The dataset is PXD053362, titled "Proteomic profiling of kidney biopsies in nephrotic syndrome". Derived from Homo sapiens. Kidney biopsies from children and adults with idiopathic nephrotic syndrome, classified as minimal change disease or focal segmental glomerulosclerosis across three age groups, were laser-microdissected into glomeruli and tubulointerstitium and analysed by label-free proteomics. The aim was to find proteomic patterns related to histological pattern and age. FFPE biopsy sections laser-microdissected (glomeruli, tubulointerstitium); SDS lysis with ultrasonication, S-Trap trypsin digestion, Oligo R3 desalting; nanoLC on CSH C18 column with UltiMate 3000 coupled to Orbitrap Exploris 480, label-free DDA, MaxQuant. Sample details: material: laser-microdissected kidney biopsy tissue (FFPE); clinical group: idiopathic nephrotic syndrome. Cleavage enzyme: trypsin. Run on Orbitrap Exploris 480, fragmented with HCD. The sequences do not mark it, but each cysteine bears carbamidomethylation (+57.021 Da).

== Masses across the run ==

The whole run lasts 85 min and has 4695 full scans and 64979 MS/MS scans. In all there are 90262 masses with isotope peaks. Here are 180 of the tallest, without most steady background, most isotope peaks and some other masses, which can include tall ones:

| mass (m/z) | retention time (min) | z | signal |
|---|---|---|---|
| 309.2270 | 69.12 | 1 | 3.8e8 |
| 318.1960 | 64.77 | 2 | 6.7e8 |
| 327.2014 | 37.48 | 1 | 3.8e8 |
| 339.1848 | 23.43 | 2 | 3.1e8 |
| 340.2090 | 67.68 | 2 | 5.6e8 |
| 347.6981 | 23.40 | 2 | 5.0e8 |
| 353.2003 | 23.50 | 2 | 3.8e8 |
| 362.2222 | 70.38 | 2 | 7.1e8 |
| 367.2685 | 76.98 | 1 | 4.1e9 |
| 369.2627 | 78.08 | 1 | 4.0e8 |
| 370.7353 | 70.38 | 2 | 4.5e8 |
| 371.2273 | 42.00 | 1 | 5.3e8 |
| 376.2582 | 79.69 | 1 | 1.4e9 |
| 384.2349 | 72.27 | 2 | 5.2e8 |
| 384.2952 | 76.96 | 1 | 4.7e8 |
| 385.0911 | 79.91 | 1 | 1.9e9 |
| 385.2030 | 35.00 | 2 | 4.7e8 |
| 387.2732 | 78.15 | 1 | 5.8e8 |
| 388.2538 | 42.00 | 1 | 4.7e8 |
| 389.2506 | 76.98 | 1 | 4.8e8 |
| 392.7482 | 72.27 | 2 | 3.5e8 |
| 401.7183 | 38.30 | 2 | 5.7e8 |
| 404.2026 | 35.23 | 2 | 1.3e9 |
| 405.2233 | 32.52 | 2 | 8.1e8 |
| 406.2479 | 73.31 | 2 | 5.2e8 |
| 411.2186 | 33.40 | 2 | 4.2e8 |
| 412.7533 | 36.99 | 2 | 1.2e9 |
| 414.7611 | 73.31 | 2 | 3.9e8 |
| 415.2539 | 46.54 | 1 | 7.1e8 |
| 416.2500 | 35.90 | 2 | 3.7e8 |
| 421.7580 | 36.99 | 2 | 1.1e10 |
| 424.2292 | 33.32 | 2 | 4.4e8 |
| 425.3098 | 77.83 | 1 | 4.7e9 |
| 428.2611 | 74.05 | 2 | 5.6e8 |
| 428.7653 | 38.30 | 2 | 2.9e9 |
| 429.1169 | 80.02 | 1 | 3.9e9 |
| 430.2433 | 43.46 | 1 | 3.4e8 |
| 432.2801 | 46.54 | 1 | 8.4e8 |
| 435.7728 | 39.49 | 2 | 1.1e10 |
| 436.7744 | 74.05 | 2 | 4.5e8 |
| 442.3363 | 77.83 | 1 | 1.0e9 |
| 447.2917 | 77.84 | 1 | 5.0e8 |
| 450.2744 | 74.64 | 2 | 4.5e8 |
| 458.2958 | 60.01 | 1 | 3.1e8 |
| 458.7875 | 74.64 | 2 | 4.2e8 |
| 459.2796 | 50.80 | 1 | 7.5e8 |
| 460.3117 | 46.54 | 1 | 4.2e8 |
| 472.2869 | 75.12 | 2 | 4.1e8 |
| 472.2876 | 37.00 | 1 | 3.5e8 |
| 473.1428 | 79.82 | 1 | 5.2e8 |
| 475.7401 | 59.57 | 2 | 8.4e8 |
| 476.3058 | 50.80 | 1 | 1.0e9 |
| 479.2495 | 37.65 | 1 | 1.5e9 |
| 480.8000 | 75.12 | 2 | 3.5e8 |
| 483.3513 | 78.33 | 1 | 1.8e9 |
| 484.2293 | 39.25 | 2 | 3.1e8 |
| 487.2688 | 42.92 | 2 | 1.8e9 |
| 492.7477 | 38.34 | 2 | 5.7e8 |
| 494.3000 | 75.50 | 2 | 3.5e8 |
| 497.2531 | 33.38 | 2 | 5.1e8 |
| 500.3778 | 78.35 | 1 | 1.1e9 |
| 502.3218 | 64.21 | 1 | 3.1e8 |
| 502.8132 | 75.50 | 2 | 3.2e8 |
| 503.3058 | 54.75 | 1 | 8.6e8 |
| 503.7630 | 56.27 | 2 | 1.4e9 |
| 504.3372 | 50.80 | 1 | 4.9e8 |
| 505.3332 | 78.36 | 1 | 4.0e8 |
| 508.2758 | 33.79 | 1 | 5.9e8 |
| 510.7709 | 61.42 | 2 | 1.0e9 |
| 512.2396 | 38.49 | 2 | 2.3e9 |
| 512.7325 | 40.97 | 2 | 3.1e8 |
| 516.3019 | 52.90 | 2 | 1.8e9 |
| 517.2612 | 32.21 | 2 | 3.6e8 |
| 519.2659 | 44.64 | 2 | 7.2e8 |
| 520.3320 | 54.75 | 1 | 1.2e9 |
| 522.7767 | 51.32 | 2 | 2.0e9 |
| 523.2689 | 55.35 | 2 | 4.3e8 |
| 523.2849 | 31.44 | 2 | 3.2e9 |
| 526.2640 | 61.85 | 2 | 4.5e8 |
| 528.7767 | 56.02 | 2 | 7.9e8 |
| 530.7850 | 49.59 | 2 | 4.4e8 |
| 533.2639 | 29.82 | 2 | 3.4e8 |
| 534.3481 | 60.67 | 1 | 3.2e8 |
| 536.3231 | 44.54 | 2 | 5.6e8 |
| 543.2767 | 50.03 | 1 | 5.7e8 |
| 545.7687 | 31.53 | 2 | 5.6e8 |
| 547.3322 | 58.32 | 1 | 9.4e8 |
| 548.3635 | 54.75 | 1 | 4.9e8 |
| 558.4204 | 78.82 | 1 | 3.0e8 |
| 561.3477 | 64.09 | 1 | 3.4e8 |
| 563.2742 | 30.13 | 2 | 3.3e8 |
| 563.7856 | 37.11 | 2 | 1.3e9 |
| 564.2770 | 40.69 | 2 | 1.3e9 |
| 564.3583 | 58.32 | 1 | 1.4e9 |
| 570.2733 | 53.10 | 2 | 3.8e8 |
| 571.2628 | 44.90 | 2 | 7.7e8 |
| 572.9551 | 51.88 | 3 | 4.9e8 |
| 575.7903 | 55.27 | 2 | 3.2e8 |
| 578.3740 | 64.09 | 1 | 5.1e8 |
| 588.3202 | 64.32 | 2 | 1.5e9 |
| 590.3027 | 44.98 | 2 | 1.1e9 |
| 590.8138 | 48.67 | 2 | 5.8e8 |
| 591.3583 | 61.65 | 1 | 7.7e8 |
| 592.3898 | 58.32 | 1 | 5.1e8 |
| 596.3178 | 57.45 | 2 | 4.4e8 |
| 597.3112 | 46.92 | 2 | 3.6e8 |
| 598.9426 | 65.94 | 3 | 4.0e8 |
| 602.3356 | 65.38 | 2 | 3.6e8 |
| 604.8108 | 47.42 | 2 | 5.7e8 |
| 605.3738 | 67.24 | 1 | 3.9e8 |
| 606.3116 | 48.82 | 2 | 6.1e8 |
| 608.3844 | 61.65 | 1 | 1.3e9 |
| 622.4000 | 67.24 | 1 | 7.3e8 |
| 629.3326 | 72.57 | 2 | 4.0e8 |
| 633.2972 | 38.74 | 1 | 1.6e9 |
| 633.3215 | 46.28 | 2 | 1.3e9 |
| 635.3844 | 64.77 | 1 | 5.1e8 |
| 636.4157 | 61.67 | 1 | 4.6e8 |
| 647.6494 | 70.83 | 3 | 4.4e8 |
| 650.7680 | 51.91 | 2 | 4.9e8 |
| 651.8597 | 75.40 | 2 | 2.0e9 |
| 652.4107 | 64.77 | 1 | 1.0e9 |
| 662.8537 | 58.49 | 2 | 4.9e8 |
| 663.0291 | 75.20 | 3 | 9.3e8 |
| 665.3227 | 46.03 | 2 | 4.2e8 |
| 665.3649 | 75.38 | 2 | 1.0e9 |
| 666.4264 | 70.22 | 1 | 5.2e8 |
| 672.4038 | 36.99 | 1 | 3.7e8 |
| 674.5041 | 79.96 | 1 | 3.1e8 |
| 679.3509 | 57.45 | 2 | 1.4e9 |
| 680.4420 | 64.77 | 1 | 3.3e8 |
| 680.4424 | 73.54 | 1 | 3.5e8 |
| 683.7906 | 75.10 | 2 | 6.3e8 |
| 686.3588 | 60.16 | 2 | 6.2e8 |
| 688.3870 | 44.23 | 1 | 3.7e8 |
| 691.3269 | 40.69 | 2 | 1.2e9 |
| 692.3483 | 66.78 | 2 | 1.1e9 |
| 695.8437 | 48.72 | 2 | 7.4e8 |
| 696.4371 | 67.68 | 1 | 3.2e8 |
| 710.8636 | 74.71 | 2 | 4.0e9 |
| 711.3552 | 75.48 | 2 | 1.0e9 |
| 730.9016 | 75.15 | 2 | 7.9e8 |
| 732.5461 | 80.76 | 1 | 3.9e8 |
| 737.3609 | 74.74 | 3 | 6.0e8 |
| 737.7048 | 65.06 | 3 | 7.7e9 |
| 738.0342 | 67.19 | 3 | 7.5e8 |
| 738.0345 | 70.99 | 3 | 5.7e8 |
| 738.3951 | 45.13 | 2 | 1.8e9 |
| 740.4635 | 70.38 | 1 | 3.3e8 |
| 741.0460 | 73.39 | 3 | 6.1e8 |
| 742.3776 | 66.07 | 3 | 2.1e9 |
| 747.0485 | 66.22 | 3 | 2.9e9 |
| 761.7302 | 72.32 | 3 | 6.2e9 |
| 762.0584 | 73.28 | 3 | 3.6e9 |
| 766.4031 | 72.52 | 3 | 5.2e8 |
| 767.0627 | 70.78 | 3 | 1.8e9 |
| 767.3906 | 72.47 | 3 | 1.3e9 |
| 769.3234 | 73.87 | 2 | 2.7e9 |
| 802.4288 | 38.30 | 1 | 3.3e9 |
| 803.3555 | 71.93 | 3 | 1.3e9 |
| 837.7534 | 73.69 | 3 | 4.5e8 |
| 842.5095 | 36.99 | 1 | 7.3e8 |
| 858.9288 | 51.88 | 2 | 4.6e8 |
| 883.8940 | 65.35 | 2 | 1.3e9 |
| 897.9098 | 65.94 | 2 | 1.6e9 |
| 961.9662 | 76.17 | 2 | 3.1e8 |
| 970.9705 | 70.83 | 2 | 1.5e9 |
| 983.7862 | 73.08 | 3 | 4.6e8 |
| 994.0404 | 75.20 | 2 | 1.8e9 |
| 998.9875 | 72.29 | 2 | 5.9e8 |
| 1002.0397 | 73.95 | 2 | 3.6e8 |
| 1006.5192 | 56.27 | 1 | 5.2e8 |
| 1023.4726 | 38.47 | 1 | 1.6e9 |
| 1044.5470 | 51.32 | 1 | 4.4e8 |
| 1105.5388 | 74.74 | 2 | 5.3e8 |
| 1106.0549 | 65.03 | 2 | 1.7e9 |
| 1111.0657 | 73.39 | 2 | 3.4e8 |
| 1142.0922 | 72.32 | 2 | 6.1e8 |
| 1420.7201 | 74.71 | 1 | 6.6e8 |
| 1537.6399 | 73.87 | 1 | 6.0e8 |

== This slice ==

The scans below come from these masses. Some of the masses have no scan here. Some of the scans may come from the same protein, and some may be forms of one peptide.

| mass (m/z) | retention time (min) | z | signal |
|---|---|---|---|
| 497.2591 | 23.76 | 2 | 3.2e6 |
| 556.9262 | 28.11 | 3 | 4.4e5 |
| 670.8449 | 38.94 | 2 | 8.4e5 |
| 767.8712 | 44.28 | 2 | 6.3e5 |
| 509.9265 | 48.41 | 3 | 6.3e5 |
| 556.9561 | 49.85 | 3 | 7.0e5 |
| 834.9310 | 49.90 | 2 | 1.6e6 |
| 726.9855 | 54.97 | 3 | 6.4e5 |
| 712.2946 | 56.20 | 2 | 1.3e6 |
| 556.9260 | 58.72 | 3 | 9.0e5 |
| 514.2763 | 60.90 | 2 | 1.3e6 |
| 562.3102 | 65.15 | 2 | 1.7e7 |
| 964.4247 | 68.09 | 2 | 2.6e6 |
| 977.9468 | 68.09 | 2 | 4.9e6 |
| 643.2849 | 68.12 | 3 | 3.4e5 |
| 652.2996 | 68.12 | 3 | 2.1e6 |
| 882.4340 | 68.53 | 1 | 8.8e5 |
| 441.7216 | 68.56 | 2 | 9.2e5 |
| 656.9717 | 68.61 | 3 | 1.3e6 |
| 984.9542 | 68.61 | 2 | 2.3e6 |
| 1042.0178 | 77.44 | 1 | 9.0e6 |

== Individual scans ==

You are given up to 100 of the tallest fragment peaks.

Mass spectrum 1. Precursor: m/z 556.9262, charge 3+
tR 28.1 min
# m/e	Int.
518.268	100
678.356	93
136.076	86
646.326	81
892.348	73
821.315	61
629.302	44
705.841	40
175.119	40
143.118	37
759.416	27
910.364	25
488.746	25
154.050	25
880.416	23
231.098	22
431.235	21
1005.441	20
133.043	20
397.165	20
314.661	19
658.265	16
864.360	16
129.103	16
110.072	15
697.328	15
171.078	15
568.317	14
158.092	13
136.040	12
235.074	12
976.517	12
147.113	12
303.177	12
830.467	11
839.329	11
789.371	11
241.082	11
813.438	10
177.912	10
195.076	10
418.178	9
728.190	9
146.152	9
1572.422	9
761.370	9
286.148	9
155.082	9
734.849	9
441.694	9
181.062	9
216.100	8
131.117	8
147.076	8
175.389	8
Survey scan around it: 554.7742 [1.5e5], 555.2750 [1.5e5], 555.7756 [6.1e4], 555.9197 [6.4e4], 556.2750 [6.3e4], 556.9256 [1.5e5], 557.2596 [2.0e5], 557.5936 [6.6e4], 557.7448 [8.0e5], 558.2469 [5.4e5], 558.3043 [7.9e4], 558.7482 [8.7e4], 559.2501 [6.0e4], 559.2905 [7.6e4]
Fragment matches: 175.119 y1 +R, 303.177 y2 +Q, 431.235 y3 +Q, 518.268 y4 +S, 646.326 y5 +Q, 759.416 y6 +L, 568.317 y9++ +K[Methyl]YA, 705.841 y11++ +CD, 839.329 b6, 910.364 b7 +A, 158.092 y1-NH3, 286.148 y2-NH3, 629.302 y5-NH3, 314.661 y5-H2O++, 488.746 y8-NH3++, 697.328 y11-NH3++, 761.370 y12-H2O++, 241.082 b2-H2O, 821.315 b6-H2O, 892.348 b7-H2O, 1005.441 b8-H2O, 231.098 a2, 216.100 int(QS), 418.178 int(CDK[Methyl]), 133.043 imm. C(cam), 136.076 imm. Y
Hits:
1. EECDK[Methyl]YALQSQQR (85%)

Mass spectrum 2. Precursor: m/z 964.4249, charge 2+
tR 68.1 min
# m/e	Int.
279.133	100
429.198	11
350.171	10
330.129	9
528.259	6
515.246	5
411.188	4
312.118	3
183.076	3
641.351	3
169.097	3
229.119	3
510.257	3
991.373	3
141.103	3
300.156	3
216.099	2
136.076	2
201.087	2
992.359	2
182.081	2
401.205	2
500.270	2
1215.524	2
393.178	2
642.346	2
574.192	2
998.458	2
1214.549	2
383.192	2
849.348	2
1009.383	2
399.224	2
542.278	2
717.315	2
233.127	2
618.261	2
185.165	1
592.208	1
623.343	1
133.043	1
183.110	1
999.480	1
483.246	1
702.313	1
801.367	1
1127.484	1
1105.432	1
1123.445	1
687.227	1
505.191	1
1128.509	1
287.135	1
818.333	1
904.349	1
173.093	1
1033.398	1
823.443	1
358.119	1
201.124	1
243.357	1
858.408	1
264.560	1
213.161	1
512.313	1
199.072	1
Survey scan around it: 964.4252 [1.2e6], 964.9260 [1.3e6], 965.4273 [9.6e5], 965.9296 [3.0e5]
Fragment matches: 182.081 y1 +Y, 279.133 y2 +P, 350.171 y3 +A, 201.087 b2 +EA, 330.129 b3 +E, 429.198 b4 +V, 641.351 b6 +VL, 858.408 b8 +CG, 183.076 b2-H2O, 312.118 b3-H2O, 411.188 b4-H2O, 510.257 b5-H2O, 623.343 b6-H2O, 998.458 b10-H2O, 173.093 a2, 401.205 a4, 141.103 int(AP-CO), 169.097 int(AP), 185.165 int(VL-CO), 201.124 int(EV-CO), 213.161 int(VL), 216.099 int(SQ), 229.119 int(EV), 287.135 int(SQA), 300.156 int(AEV), 399.224 int(AEVV), 133.043 imm. C(cam), 136.076 imm. Y
Hits:
1. EAEVVLCGGTESMSQAPY (99%)

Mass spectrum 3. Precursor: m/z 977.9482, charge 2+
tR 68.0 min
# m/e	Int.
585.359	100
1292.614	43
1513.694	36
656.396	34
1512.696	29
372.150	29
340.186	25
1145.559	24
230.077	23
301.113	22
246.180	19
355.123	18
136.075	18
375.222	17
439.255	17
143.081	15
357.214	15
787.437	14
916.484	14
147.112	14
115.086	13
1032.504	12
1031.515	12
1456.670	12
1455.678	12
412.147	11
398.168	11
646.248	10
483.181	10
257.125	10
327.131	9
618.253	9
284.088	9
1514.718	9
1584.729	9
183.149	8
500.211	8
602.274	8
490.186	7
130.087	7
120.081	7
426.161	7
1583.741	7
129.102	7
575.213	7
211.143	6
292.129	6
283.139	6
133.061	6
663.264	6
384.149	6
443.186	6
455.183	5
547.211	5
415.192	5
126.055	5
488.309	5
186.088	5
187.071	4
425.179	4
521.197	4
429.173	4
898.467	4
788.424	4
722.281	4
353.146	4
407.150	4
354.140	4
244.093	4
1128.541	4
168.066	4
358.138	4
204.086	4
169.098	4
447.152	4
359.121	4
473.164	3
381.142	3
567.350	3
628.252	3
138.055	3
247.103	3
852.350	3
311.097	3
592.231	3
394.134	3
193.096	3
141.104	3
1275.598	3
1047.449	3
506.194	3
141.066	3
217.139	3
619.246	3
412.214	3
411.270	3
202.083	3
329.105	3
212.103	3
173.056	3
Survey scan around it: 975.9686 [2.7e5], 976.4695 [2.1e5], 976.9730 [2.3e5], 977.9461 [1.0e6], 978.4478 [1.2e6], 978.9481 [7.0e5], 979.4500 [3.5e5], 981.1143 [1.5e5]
Fragment matches: 147.112 y1 +K, 246.180 y2 +V, 375.222 y3 +E, 488.309 y4 +I, 585.359 y5 +P, 656.396 y6 +A, 787.437 y7 +M, 916.484 y8 +E, 1031.515 y9 +D, 1145.559 y10 +N, 1292.614 y11 +F, 1455.678 y12 +Y, 1512.696 y13 +G, 1583.741 y14 +A, 143.081 b2 +AA, 257.125 b3 +N, 372.150 b4 +D, 443.186 b5 +A, 500.211 b6 +G, 663.264 b7 +Y, 129.102 y1-H2O, 130.087 y1-NH3, 357.214 y3-H2O, 567.350 y5-H2O, 898.467 y8-H2O, 1275.598 y11-NH3, 354.140 b4-H2O, 355.123 b4-NH3, 425.179 b5-H2O, 426.161 b5-NH3, 483.181 b6-NH3, 646.248 b7-NH3, 115.086 a2, 415.192 a5, 141.104 int(AP-CO), 169.098 int(AP), 183.149 int(PI-CO), 186.088 int(AN), 187.071 int(DA), 202.083 int(ND-CO), 211.143 int(PI), 230.077 int(ND), 244.093 int(DAG), 292.129 int(AGY), 301.113 int(AND), 340.186 int(PIE), 359.121 int(NDE), 439.255 int(PIEV), 447.152 int(DEMA), 120.081 imm. F, 136.075 imm. Y, 1456.670 y12 isotope, 1513.694 y13 isotope
Hits:
1. AANDAGYFNDEMAPIEVK (99%)

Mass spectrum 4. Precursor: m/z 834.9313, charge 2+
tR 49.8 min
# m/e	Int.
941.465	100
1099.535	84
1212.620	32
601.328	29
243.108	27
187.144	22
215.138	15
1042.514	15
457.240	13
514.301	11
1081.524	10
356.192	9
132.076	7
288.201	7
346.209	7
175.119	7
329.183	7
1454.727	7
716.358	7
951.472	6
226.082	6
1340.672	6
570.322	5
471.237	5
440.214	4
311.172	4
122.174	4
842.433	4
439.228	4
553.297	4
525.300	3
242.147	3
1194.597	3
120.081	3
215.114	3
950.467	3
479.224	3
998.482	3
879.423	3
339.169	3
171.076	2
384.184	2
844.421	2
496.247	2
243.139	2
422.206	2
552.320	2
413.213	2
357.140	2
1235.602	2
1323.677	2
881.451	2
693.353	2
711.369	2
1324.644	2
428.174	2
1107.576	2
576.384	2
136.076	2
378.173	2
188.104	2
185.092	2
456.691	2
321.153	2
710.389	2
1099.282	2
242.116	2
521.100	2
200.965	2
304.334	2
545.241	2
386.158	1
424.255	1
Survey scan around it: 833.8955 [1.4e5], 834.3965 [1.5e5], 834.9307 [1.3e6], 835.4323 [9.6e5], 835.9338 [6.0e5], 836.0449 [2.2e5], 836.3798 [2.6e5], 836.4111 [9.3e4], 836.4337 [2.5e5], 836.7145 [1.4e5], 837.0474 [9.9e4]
Fragment matches: 175.119 y1 +R, 288.201 y2 +L, 514.301 y4 +PE, 601.328 y5 +S, 716.358 y6 +D, 844.421 y7 +Q, 941.465 y8 +P, 471.237 y8++, 1042.514 y9 +T, 1099.535 y10 +G, 1212.620 y11 +L, 1340.672 y12 +Q, 1454.727 y13 +N, 215.138 b2 +TL, 329.183 b3 +N, 457.240 b4 +Q, 570.322 b5 +L, 1081.524 y10-H2O, 1194.597 y11-H2O, 311.172 b3-H2O, 439.228 b4-H2O, 440.214 b4-NH3, 552.320 b5-H2O, 553.297 b5-NH3, 710.389 b7-H2O, 711.369 b7-NH3, 1235.602 b12-NH3, 187.144 a2, 185.092 int(SP), 215.114 int(NQ-CO), 242.147 int(QL), 243.108 int(NQ), 356.192 int(LNQ), 384.184 int(GTPQ), 413.213 int(NQLG), 428.174 int(PQDS)
Hits:
1. TLNQLGTPQDSPELR (99%)

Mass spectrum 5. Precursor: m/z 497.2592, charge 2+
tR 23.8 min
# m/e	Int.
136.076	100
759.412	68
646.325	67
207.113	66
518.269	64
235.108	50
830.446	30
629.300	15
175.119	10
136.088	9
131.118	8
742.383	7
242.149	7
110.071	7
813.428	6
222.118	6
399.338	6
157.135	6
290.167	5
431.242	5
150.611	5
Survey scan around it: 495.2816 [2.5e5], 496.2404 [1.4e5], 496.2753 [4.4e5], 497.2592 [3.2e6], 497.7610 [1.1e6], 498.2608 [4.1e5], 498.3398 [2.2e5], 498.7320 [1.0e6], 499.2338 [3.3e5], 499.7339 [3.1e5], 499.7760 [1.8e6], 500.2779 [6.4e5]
Compared with scan 1, this peptide measures about 675.25 Da lighter. Recurring here: that scan's y1, y4, y5 and y6. Moved by the same mass: that scan's b7 to 235.108 (b2 here).
Fragment matches: 175.119 y1 +R, 518.269 y4 +SQQ, 646.325 y5 +Q, 759.412 y6 +L, 830.446 y7 +A, 235.108 b2 +YA, 629.300 y5-NH3, 742.383 y6-NH3, 813.428 y7-NH3, 207.113 a2, 242.149 int(LQ), 136.076 imm. Y
Hits:
1. YALQSQQR (99%)

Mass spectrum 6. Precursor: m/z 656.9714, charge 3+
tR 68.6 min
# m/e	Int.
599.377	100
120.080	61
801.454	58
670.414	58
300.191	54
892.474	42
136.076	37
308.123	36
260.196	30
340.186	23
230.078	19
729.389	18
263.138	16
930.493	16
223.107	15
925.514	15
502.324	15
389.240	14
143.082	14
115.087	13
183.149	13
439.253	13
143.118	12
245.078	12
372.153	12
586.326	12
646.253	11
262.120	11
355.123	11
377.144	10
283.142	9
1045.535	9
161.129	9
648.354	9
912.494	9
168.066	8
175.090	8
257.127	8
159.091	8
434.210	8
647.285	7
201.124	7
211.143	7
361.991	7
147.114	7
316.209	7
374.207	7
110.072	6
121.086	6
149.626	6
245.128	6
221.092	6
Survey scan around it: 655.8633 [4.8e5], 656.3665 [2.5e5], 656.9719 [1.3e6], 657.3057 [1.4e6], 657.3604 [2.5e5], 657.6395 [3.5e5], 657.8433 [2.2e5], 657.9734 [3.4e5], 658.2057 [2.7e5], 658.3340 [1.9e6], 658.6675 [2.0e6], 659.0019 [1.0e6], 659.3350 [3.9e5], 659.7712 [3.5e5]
Against scan 3, this peptide measures about 14.01 Da heavier. The peaks in common include scan 3's b2, b3 and b4. Moved by the same mass: that scan's y1 to 161.129, y2 to 260.196, y3 to 389.240, y4 to 502.324, y5 to 599.377.
Fragment matches: 161.129 y1 +K[Methyl], 260.196 y2 +V, 389.240 y3 +E, 502.324 y4 +I, 599.377 y5 +P, 300.191 y5++, 670.414 y6 +A, 801.454 y7 +M, 930.493 y8 +E, 1045.535 y9 +D, 143.082 b2 +AA, 257.127 b3 +N, 372.153 b4 +D, 143.118 y1-H2O, 912.494 y8-H2O, 355.123 b4-NH3, 646.253 b7-NH3, 115.087 a2, 183.149 int(PI-CO), 211.143 int(PI), 221.092 int(GY), 230.078 int(ND), 245.078 int(DE), 262.120 int(FN), 340.186 int(PIE), 377.144 int(FND), 439.253 int(PIEV), 120.080 imm. F, 136.076 imm. Y, 121.086 imm. F isotope
Hits:
1. AANDAGYFNDEMAPIEVK[Methyl] (85%)

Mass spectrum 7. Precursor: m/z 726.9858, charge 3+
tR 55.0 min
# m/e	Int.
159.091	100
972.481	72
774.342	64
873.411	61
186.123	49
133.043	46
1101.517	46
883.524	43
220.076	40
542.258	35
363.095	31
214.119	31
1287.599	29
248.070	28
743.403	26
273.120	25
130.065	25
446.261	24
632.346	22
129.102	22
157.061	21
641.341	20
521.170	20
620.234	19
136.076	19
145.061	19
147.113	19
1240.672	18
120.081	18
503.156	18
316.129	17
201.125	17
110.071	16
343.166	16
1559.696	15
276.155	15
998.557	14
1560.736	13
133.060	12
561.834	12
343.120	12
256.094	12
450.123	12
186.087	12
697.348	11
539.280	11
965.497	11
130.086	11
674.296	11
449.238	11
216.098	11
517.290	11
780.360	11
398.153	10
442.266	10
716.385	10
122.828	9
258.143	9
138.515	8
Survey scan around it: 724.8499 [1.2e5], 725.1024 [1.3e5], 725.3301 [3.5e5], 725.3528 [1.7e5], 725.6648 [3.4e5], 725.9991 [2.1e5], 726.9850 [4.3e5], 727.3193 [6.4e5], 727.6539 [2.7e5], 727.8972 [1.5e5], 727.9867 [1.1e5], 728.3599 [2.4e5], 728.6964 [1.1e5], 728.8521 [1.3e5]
Fragment matches: 147.113 y1 +K, 276.155 y2 +E, 542.258 y4 +HE, 774.342 y6 +TM, 873.411 y7 +V, 972.481 y8 +V, 1101.517 y9 +E, 1287.599 y10 +W, 1559.696 y13 +SGQ, 780.360 y13++, 248.070 b2 +CS, 363.095 b3 +D, 450.123 b4 +S, 521.170 b5 +A, 620.234 b6 +V, 129.102 y1-H2O, 130.086 y1-NH3, 258.143 y2-H2O, 503.156 b5-H2O, 133.043 a1, 220.076 a2, 145.061 int(SG), 186.087 int(GQ), 201.125 int(VT), 273.120 int(SGQ), 316.129 int(WE), 110.071 imm. H, 159.091 imm. W
Hits:
1. CSDSAVSGQWEVVTMHEEK (99%)

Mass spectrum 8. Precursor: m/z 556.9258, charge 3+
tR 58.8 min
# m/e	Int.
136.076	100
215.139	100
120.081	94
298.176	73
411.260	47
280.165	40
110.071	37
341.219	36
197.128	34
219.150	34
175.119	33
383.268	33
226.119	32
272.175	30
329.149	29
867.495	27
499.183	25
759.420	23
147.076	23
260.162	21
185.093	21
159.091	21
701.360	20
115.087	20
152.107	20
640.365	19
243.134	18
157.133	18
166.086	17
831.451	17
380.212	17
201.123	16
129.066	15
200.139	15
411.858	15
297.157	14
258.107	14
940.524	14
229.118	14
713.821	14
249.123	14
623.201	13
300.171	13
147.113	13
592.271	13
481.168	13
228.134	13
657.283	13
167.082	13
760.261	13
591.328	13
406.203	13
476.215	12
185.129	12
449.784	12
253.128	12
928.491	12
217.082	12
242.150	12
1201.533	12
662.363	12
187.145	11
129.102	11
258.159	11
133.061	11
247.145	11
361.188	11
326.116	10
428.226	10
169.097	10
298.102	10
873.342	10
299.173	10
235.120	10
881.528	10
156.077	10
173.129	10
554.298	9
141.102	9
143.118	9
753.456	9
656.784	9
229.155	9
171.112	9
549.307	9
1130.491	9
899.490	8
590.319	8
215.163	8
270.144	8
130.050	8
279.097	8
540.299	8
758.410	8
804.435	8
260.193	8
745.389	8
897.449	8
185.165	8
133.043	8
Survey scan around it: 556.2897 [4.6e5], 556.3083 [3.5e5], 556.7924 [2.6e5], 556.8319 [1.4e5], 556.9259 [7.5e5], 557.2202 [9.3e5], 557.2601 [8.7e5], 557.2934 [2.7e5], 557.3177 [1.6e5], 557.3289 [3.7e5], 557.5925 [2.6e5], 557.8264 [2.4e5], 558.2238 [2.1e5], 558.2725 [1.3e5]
Fragment matches: 166.086 y1 +F, 326.116 y2 +C, 623.201 y4 +HC, 760.261 y5 +H, 873.342 y6 +L, 1130.491 y9 +SGL, 1201.533 y10 +A, 713.821 y12++ +PQ, 476.215 y12+++, 243.134 b2 +EL, 592.271 y10-H2O++, 656.784 y11-NH3++, 215.139 a2, 297.157 int(PQA), 110.071 imm. H, 120.081 imm. F, 133.043 imm. C(cam), 657.283 y11-NH3++ isotope
Hits:
1. ELPQASGLLHHCCF (90%)

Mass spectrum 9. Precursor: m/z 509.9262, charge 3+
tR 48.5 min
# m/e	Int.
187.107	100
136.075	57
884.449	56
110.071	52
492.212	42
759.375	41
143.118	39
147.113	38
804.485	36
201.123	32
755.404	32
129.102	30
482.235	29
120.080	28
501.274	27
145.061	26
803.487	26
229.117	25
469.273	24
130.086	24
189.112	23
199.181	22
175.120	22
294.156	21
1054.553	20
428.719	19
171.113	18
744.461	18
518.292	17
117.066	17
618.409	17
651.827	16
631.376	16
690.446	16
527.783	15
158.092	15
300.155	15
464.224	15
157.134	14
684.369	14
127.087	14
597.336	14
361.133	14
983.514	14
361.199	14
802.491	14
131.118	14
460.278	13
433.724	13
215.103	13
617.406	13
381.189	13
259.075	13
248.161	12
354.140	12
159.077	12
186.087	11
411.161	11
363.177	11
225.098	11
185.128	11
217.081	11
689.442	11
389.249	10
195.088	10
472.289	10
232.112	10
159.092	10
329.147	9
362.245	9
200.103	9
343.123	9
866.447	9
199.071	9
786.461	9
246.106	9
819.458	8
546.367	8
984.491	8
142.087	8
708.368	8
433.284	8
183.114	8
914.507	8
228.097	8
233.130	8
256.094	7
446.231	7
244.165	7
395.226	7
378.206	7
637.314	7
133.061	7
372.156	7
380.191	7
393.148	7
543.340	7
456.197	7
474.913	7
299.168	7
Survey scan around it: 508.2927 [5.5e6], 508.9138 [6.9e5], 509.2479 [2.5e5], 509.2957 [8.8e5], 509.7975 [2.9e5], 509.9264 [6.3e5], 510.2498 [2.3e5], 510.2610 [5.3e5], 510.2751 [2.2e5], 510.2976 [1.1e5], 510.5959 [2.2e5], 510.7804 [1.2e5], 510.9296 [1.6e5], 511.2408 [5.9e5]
Fragment matches: 147.113 y1 +K, 460.278 y4 +LAE, 597.336 y5 +H, 299.168 y5++, 684.369 y6 +S, 755.404 y7 +A, 378.206 y7++, 884.449 y8 +E, 983.514 y9 +V, 1054.553 y10 +A, 527.783 y10++, 145.061 b2 +SG, 246.106 b3 +T, 361.133 b4 +D, 129.102 y1-H2O, 130.086 y1-NH3, 866.447 y8-H2O, 433.724 y8-H2O++, 228.097 b3-H2O, 343.123 b4-H2O, 117.066 a2, 300.155 int(DIA), 110.071 imm. H
Hits:
1. SGTDIAVEASHLAEK (99%)

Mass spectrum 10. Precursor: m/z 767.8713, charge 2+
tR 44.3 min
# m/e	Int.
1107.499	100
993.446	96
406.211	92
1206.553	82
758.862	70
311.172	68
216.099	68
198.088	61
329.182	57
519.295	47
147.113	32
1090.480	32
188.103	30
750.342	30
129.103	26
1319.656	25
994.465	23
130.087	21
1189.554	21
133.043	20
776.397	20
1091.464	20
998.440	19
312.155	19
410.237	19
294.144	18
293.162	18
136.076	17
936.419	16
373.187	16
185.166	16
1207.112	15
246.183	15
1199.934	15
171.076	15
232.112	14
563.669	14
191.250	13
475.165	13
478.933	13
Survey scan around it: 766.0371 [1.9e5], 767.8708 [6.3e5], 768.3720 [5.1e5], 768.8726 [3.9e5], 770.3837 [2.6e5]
Fragment matches: 147.113 y1 +K, 246.183 y2 +V, 406.211 y3 +C, 519.295 y4 +I, 776.397 y6 +QE, 936.419 y7 +C, 993.446 y8 +G, 1107.499 y9 +N, 1206.553 y10 +V, 1319.656 y11 +I, 216.099 b2 +QS, 329.182 b3 +I, 129.103 y1-H2O, 130.087 y1-NH3, 1090.480 y9-NH3, 1189.554 y10-NH3, 198.088 b2-H2O, 311.172 b3-H2O, 312.155 b3-NH3, 410.237 b4-H2O, 998.440 b9-H2O, 188.103 a2, 758.862 p-H2O++, 373.187 int(ICV), 133.043 imm. C(cam)
Hits:
1. QSIVNGCQEICVK (99%)

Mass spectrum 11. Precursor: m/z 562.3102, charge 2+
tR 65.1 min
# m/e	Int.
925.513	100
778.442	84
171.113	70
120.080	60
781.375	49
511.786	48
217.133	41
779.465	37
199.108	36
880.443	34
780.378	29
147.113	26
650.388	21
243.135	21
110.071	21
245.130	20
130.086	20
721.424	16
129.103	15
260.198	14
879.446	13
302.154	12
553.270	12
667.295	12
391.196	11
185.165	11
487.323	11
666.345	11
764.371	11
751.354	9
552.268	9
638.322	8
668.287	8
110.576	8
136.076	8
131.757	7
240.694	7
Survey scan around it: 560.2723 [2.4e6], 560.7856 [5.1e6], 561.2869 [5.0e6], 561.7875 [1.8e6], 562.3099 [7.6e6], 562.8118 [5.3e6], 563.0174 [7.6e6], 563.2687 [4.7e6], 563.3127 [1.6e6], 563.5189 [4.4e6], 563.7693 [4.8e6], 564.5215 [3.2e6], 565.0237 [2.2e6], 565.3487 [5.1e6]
Fragment matches: 147.113 y1 +K, 260.198 y2 +L, 487.323 y5 +GGL, 650.388 y6 +Y, 721.424 y7 +A, 778.442 y8 +G, 925.513 y9 +F, 511.786 y10++ +P, 199.108 b2 +TP, 129.103 y1-H2O, 130.086 y1-NH3, 171.113 a2, 217.133 int(PF-CO), 245.130 int(PF), 391.196 int(YGGL), 120.080 imm. F, 136.076 imm. Y
Hits:
1. TPFGAYGGLLK (99%)

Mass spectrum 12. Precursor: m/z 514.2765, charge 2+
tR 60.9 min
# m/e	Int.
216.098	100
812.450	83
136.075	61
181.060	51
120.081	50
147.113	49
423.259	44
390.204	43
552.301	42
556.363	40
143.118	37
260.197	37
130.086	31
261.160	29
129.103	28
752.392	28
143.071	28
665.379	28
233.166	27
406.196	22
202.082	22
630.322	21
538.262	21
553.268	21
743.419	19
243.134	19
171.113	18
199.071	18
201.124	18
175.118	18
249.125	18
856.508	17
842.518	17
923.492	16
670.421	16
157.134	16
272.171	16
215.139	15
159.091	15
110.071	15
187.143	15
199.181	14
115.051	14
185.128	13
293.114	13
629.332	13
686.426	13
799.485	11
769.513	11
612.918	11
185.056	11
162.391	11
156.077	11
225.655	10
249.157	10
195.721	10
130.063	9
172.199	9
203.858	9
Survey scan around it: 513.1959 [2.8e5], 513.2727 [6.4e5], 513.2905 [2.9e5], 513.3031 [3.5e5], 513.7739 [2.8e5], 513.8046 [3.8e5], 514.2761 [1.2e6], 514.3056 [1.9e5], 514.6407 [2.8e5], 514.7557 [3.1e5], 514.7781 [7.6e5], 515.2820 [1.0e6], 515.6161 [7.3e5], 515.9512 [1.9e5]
Fragment matches: 147.113 y1 +K, 260.197 y2 +L, 423.259 y3 +Y, 552.301 y4 +E, 665.379 y5 +L, 812.450 y6 +F, 216.098 b2 +SQ, 129.103 y1-H2O, 130.086 y1-NH3, 923.492 y7-NH3, 199.071 b2-NH3, 390.204 int(FLE), 406.196 int(LEY), 553.268 int(FLEY), 120.081 imm. F, 136.075 imm. Y
Hits:
1. SQFLEYLK (99%)

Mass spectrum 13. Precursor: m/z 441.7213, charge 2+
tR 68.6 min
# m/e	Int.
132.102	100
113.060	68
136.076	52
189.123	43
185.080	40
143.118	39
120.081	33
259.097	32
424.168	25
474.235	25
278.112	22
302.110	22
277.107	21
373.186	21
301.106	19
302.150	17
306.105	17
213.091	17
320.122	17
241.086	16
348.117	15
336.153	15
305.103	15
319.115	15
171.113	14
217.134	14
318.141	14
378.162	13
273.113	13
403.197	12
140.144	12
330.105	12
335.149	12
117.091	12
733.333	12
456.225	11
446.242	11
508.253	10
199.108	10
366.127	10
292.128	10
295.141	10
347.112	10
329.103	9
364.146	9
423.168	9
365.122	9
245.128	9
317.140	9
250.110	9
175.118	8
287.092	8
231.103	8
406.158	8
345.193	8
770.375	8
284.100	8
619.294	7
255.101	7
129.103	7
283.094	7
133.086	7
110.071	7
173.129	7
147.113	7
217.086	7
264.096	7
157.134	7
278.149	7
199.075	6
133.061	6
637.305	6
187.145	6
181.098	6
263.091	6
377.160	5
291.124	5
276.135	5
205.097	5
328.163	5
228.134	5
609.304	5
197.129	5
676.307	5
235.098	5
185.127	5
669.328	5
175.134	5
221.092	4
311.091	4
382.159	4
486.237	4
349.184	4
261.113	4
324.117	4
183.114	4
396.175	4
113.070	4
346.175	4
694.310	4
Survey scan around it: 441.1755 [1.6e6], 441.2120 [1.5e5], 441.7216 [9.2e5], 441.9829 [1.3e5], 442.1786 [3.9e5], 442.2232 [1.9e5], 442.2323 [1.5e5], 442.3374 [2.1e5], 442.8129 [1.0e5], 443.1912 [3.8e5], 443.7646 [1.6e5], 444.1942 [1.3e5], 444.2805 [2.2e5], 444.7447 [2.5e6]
Fragment matches: 132.102 y1 +L, 189.123 y2 +G, 199.108 b2 +TP, 346.175 b3 +F, 403.197 b4 +G, 474.235 b5 +A, 228.134 y3-H2O, 181.098 b2-H2O, 328.163 b3-H2O, 456.225 b5-H2O, 676.307 b7-H2O, 733.333 b8-H2O, 171.113 a2, 446.242 a5, 276.135 int(FGA), 278.112 int(YGG), 292.128 int(GAY), 302.150 int(PFG), 373.186 int(PFGA), 120.081 imm. F, 136.076 imm. Y
Hits:
1. TPFGAYGGL (99%)

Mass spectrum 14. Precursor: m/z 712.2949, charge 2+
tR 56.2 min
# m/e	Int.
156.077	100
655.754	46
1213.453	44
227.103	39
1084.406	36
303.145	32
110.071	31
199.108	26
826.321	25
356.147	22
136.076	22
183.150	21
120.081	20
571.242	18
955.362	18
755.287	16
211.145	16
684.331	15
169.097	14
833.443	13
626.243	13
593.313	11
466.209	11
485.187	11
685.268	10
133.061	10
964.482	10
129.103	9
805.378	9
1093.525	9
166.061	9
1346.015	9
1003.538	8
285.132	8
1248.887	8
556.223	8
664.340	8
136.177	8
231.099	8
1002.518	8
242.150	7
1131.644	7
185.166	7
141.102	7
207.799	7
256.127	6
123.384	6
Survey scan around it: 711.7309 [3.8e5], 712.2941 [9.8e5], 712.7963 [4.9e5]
Fragment matches: 156.077 y1 +H, 303.145 y2 +F, 466.209 y3 +Y, 626.243 y4 +C, 755.287 y5 +E, 826.321 y6 +A, 955.362 y7 +E, 1084.406 y8 +E, 1213.453 y9 +E, 655.754 y10++ +P, 211.145 b2 +LP, 183.150 a2, 199.108 int(PE-CO), 227.103 int(PE), 356.147 int(PEE), 485.187 int(PEEE), 556.223 int(PEEEA), 685.268 int(PEEEAE), 110.071 imm. H, 120.081 imm. F, 136.076 imm. Y
Hits:
1. LPEEEAECYFH (99%)

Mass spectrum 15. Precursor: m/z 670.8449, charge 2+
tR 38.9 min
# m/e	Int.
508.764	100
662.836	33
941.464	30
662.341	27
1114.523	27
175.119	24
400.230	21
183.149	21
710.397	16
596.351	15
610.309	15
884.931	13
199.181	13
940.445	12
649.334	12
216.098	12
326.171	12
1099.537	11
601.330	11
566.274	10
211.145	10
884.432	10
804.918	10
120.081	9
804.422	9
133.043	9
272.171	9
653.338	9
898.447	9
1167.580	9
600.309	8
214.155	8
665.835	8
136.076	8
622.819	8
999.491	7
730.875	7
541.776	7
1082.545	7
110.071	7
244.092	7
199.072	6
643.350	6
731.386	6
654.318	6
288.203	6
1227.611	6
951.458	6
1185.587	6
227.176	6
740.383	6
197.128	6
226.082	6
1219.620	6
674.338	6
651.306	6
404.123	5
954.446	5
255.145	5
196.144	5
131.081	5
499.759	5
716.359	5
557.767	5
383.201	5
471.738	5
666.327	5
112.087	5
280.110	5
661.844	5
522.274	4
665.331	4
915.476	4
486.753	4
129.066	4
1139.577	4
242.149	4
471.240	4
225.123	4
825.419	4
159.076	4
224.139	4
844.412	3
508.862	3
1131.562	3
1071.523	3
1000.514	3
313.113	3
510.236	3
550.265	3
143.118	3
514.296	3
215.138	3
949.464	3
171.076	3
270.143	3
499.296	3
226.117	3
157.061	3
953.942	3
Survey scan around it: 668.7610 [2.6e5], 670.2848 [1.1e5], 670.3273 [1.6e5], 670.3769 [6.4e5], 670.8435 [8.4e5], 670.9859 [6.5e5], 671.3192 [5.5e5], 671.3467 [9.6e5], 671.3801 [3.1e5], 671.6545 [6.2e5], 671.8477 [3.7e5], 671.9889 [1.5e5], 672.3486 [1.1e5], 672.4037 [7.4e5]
Relative to scan 4, this peptide measures about 328.17 Da lighter. Shared peaks include scan 4's y2, y4, y5, y6, y7, y8, y8++ and y10. Moved by the same mass: scan 4's b5 to 242.149 (b2 here).
Fragment matches: 175.119 y1 +R, 288.203 y2 +L, 514.296 y4 +PE, 601.330 y5 +S, 716.359 y6 +D, 844.412 y7 +Q, 941.464 y8 +P, 471.240 y8++, 1099.537 y10 +GT, 550.265 y10++, 242.149 b2 +QL, 224.139 b2-H2O, 225.123 b2-NH3, 214.155 a2, 661.844 p-H2O++, 662.341 p-NH3++, 112.087 imm. R-NH3, 471.738 y8++ isotope
Hits:
1. QLGTPQDSPELR (99%)

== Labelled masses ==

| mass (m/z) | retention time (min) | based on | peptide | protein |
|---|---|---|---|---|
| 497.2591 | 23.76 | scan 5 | YALQSQQR | ACAA2 |
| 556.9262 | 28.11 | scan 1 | EECDK[Methyl]YALQSQQR | ACAA2 |
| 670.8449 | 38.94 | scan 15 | QLGTPQDSPELR | STX7 |
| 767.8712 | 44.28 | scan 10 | QSIVNGCQEICVK | ACAA2 |
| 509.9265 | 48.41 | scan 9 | SGTDIAVEASHLAEK | FMO1 |
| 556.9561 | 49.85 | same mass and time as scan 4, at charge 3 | TLNQLGTPQDSPELR | STX7 |
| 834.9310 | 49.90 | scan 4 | TLNQLGTPQDSPELR | STX7 |
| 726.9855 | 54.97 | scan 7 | CSDSAVSGQWEVVTMHEEK | FMO1 |
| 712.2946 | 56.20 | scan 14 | LPEEEAECYFH | PNPO |
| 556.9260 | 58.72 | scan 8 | ELPQASGLLHHCCF | AOC3 |
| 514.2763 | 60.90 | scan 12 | SQFLEYLK | FMO1 |
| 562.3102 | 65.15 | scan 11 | TPFGAYGGLLK | ACAA2 |
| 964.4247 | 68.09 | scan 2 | EAEVVLCGGTESMSQAPY | ACAA2 |
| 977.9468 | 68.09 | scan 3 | AANDAGYFNDEMAPIEVK | ACAA2 |
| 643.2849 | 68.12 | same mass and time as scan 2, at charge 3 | EAEVVLCGGTESMSQAPY | ACAA2 |
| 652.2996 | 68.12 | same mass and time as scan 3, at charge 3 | AANDAGYFNDEMAPIEVK | ACAA2 |
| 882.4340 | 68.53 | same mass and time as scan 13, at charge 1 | TPFGAYGGL | ACAA2 |
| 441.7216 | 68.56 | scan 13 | TPFGAYGGL | ACAA2 |
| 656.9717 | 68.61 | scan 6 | AANDAGYFNDEMAPIEVK[Methyl] | ACAA2 |
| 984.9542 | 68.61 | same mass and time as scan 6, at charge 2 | AANDAGYFNDEMAPIEVK[Methyl] | ACAA2 |
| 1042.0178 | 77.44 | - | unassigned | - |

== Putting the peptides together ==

- Scans 1, 2, 3, 5, 6, 10, 11 and 13: 7 peptides of 3-ketoacyl-CoA thiolase, mitochondrial (ACAA2, P42765). These scans cover residues 15-25, 97-127, 177-189 and 192-209 of its 397 residues.
- Scans 4 and 15: 2 peptides of Syntaxin-7 (STX7, O15400). These scans cover residues 35-49 of its 261 residues.
- Scans 7, 9 and 12: 3 peptides of Flavin-containing monooxygenase 1 (FMO1, Q01740). These scans cover residues 85-92, 116-134 and 195-209 of its 532 residues.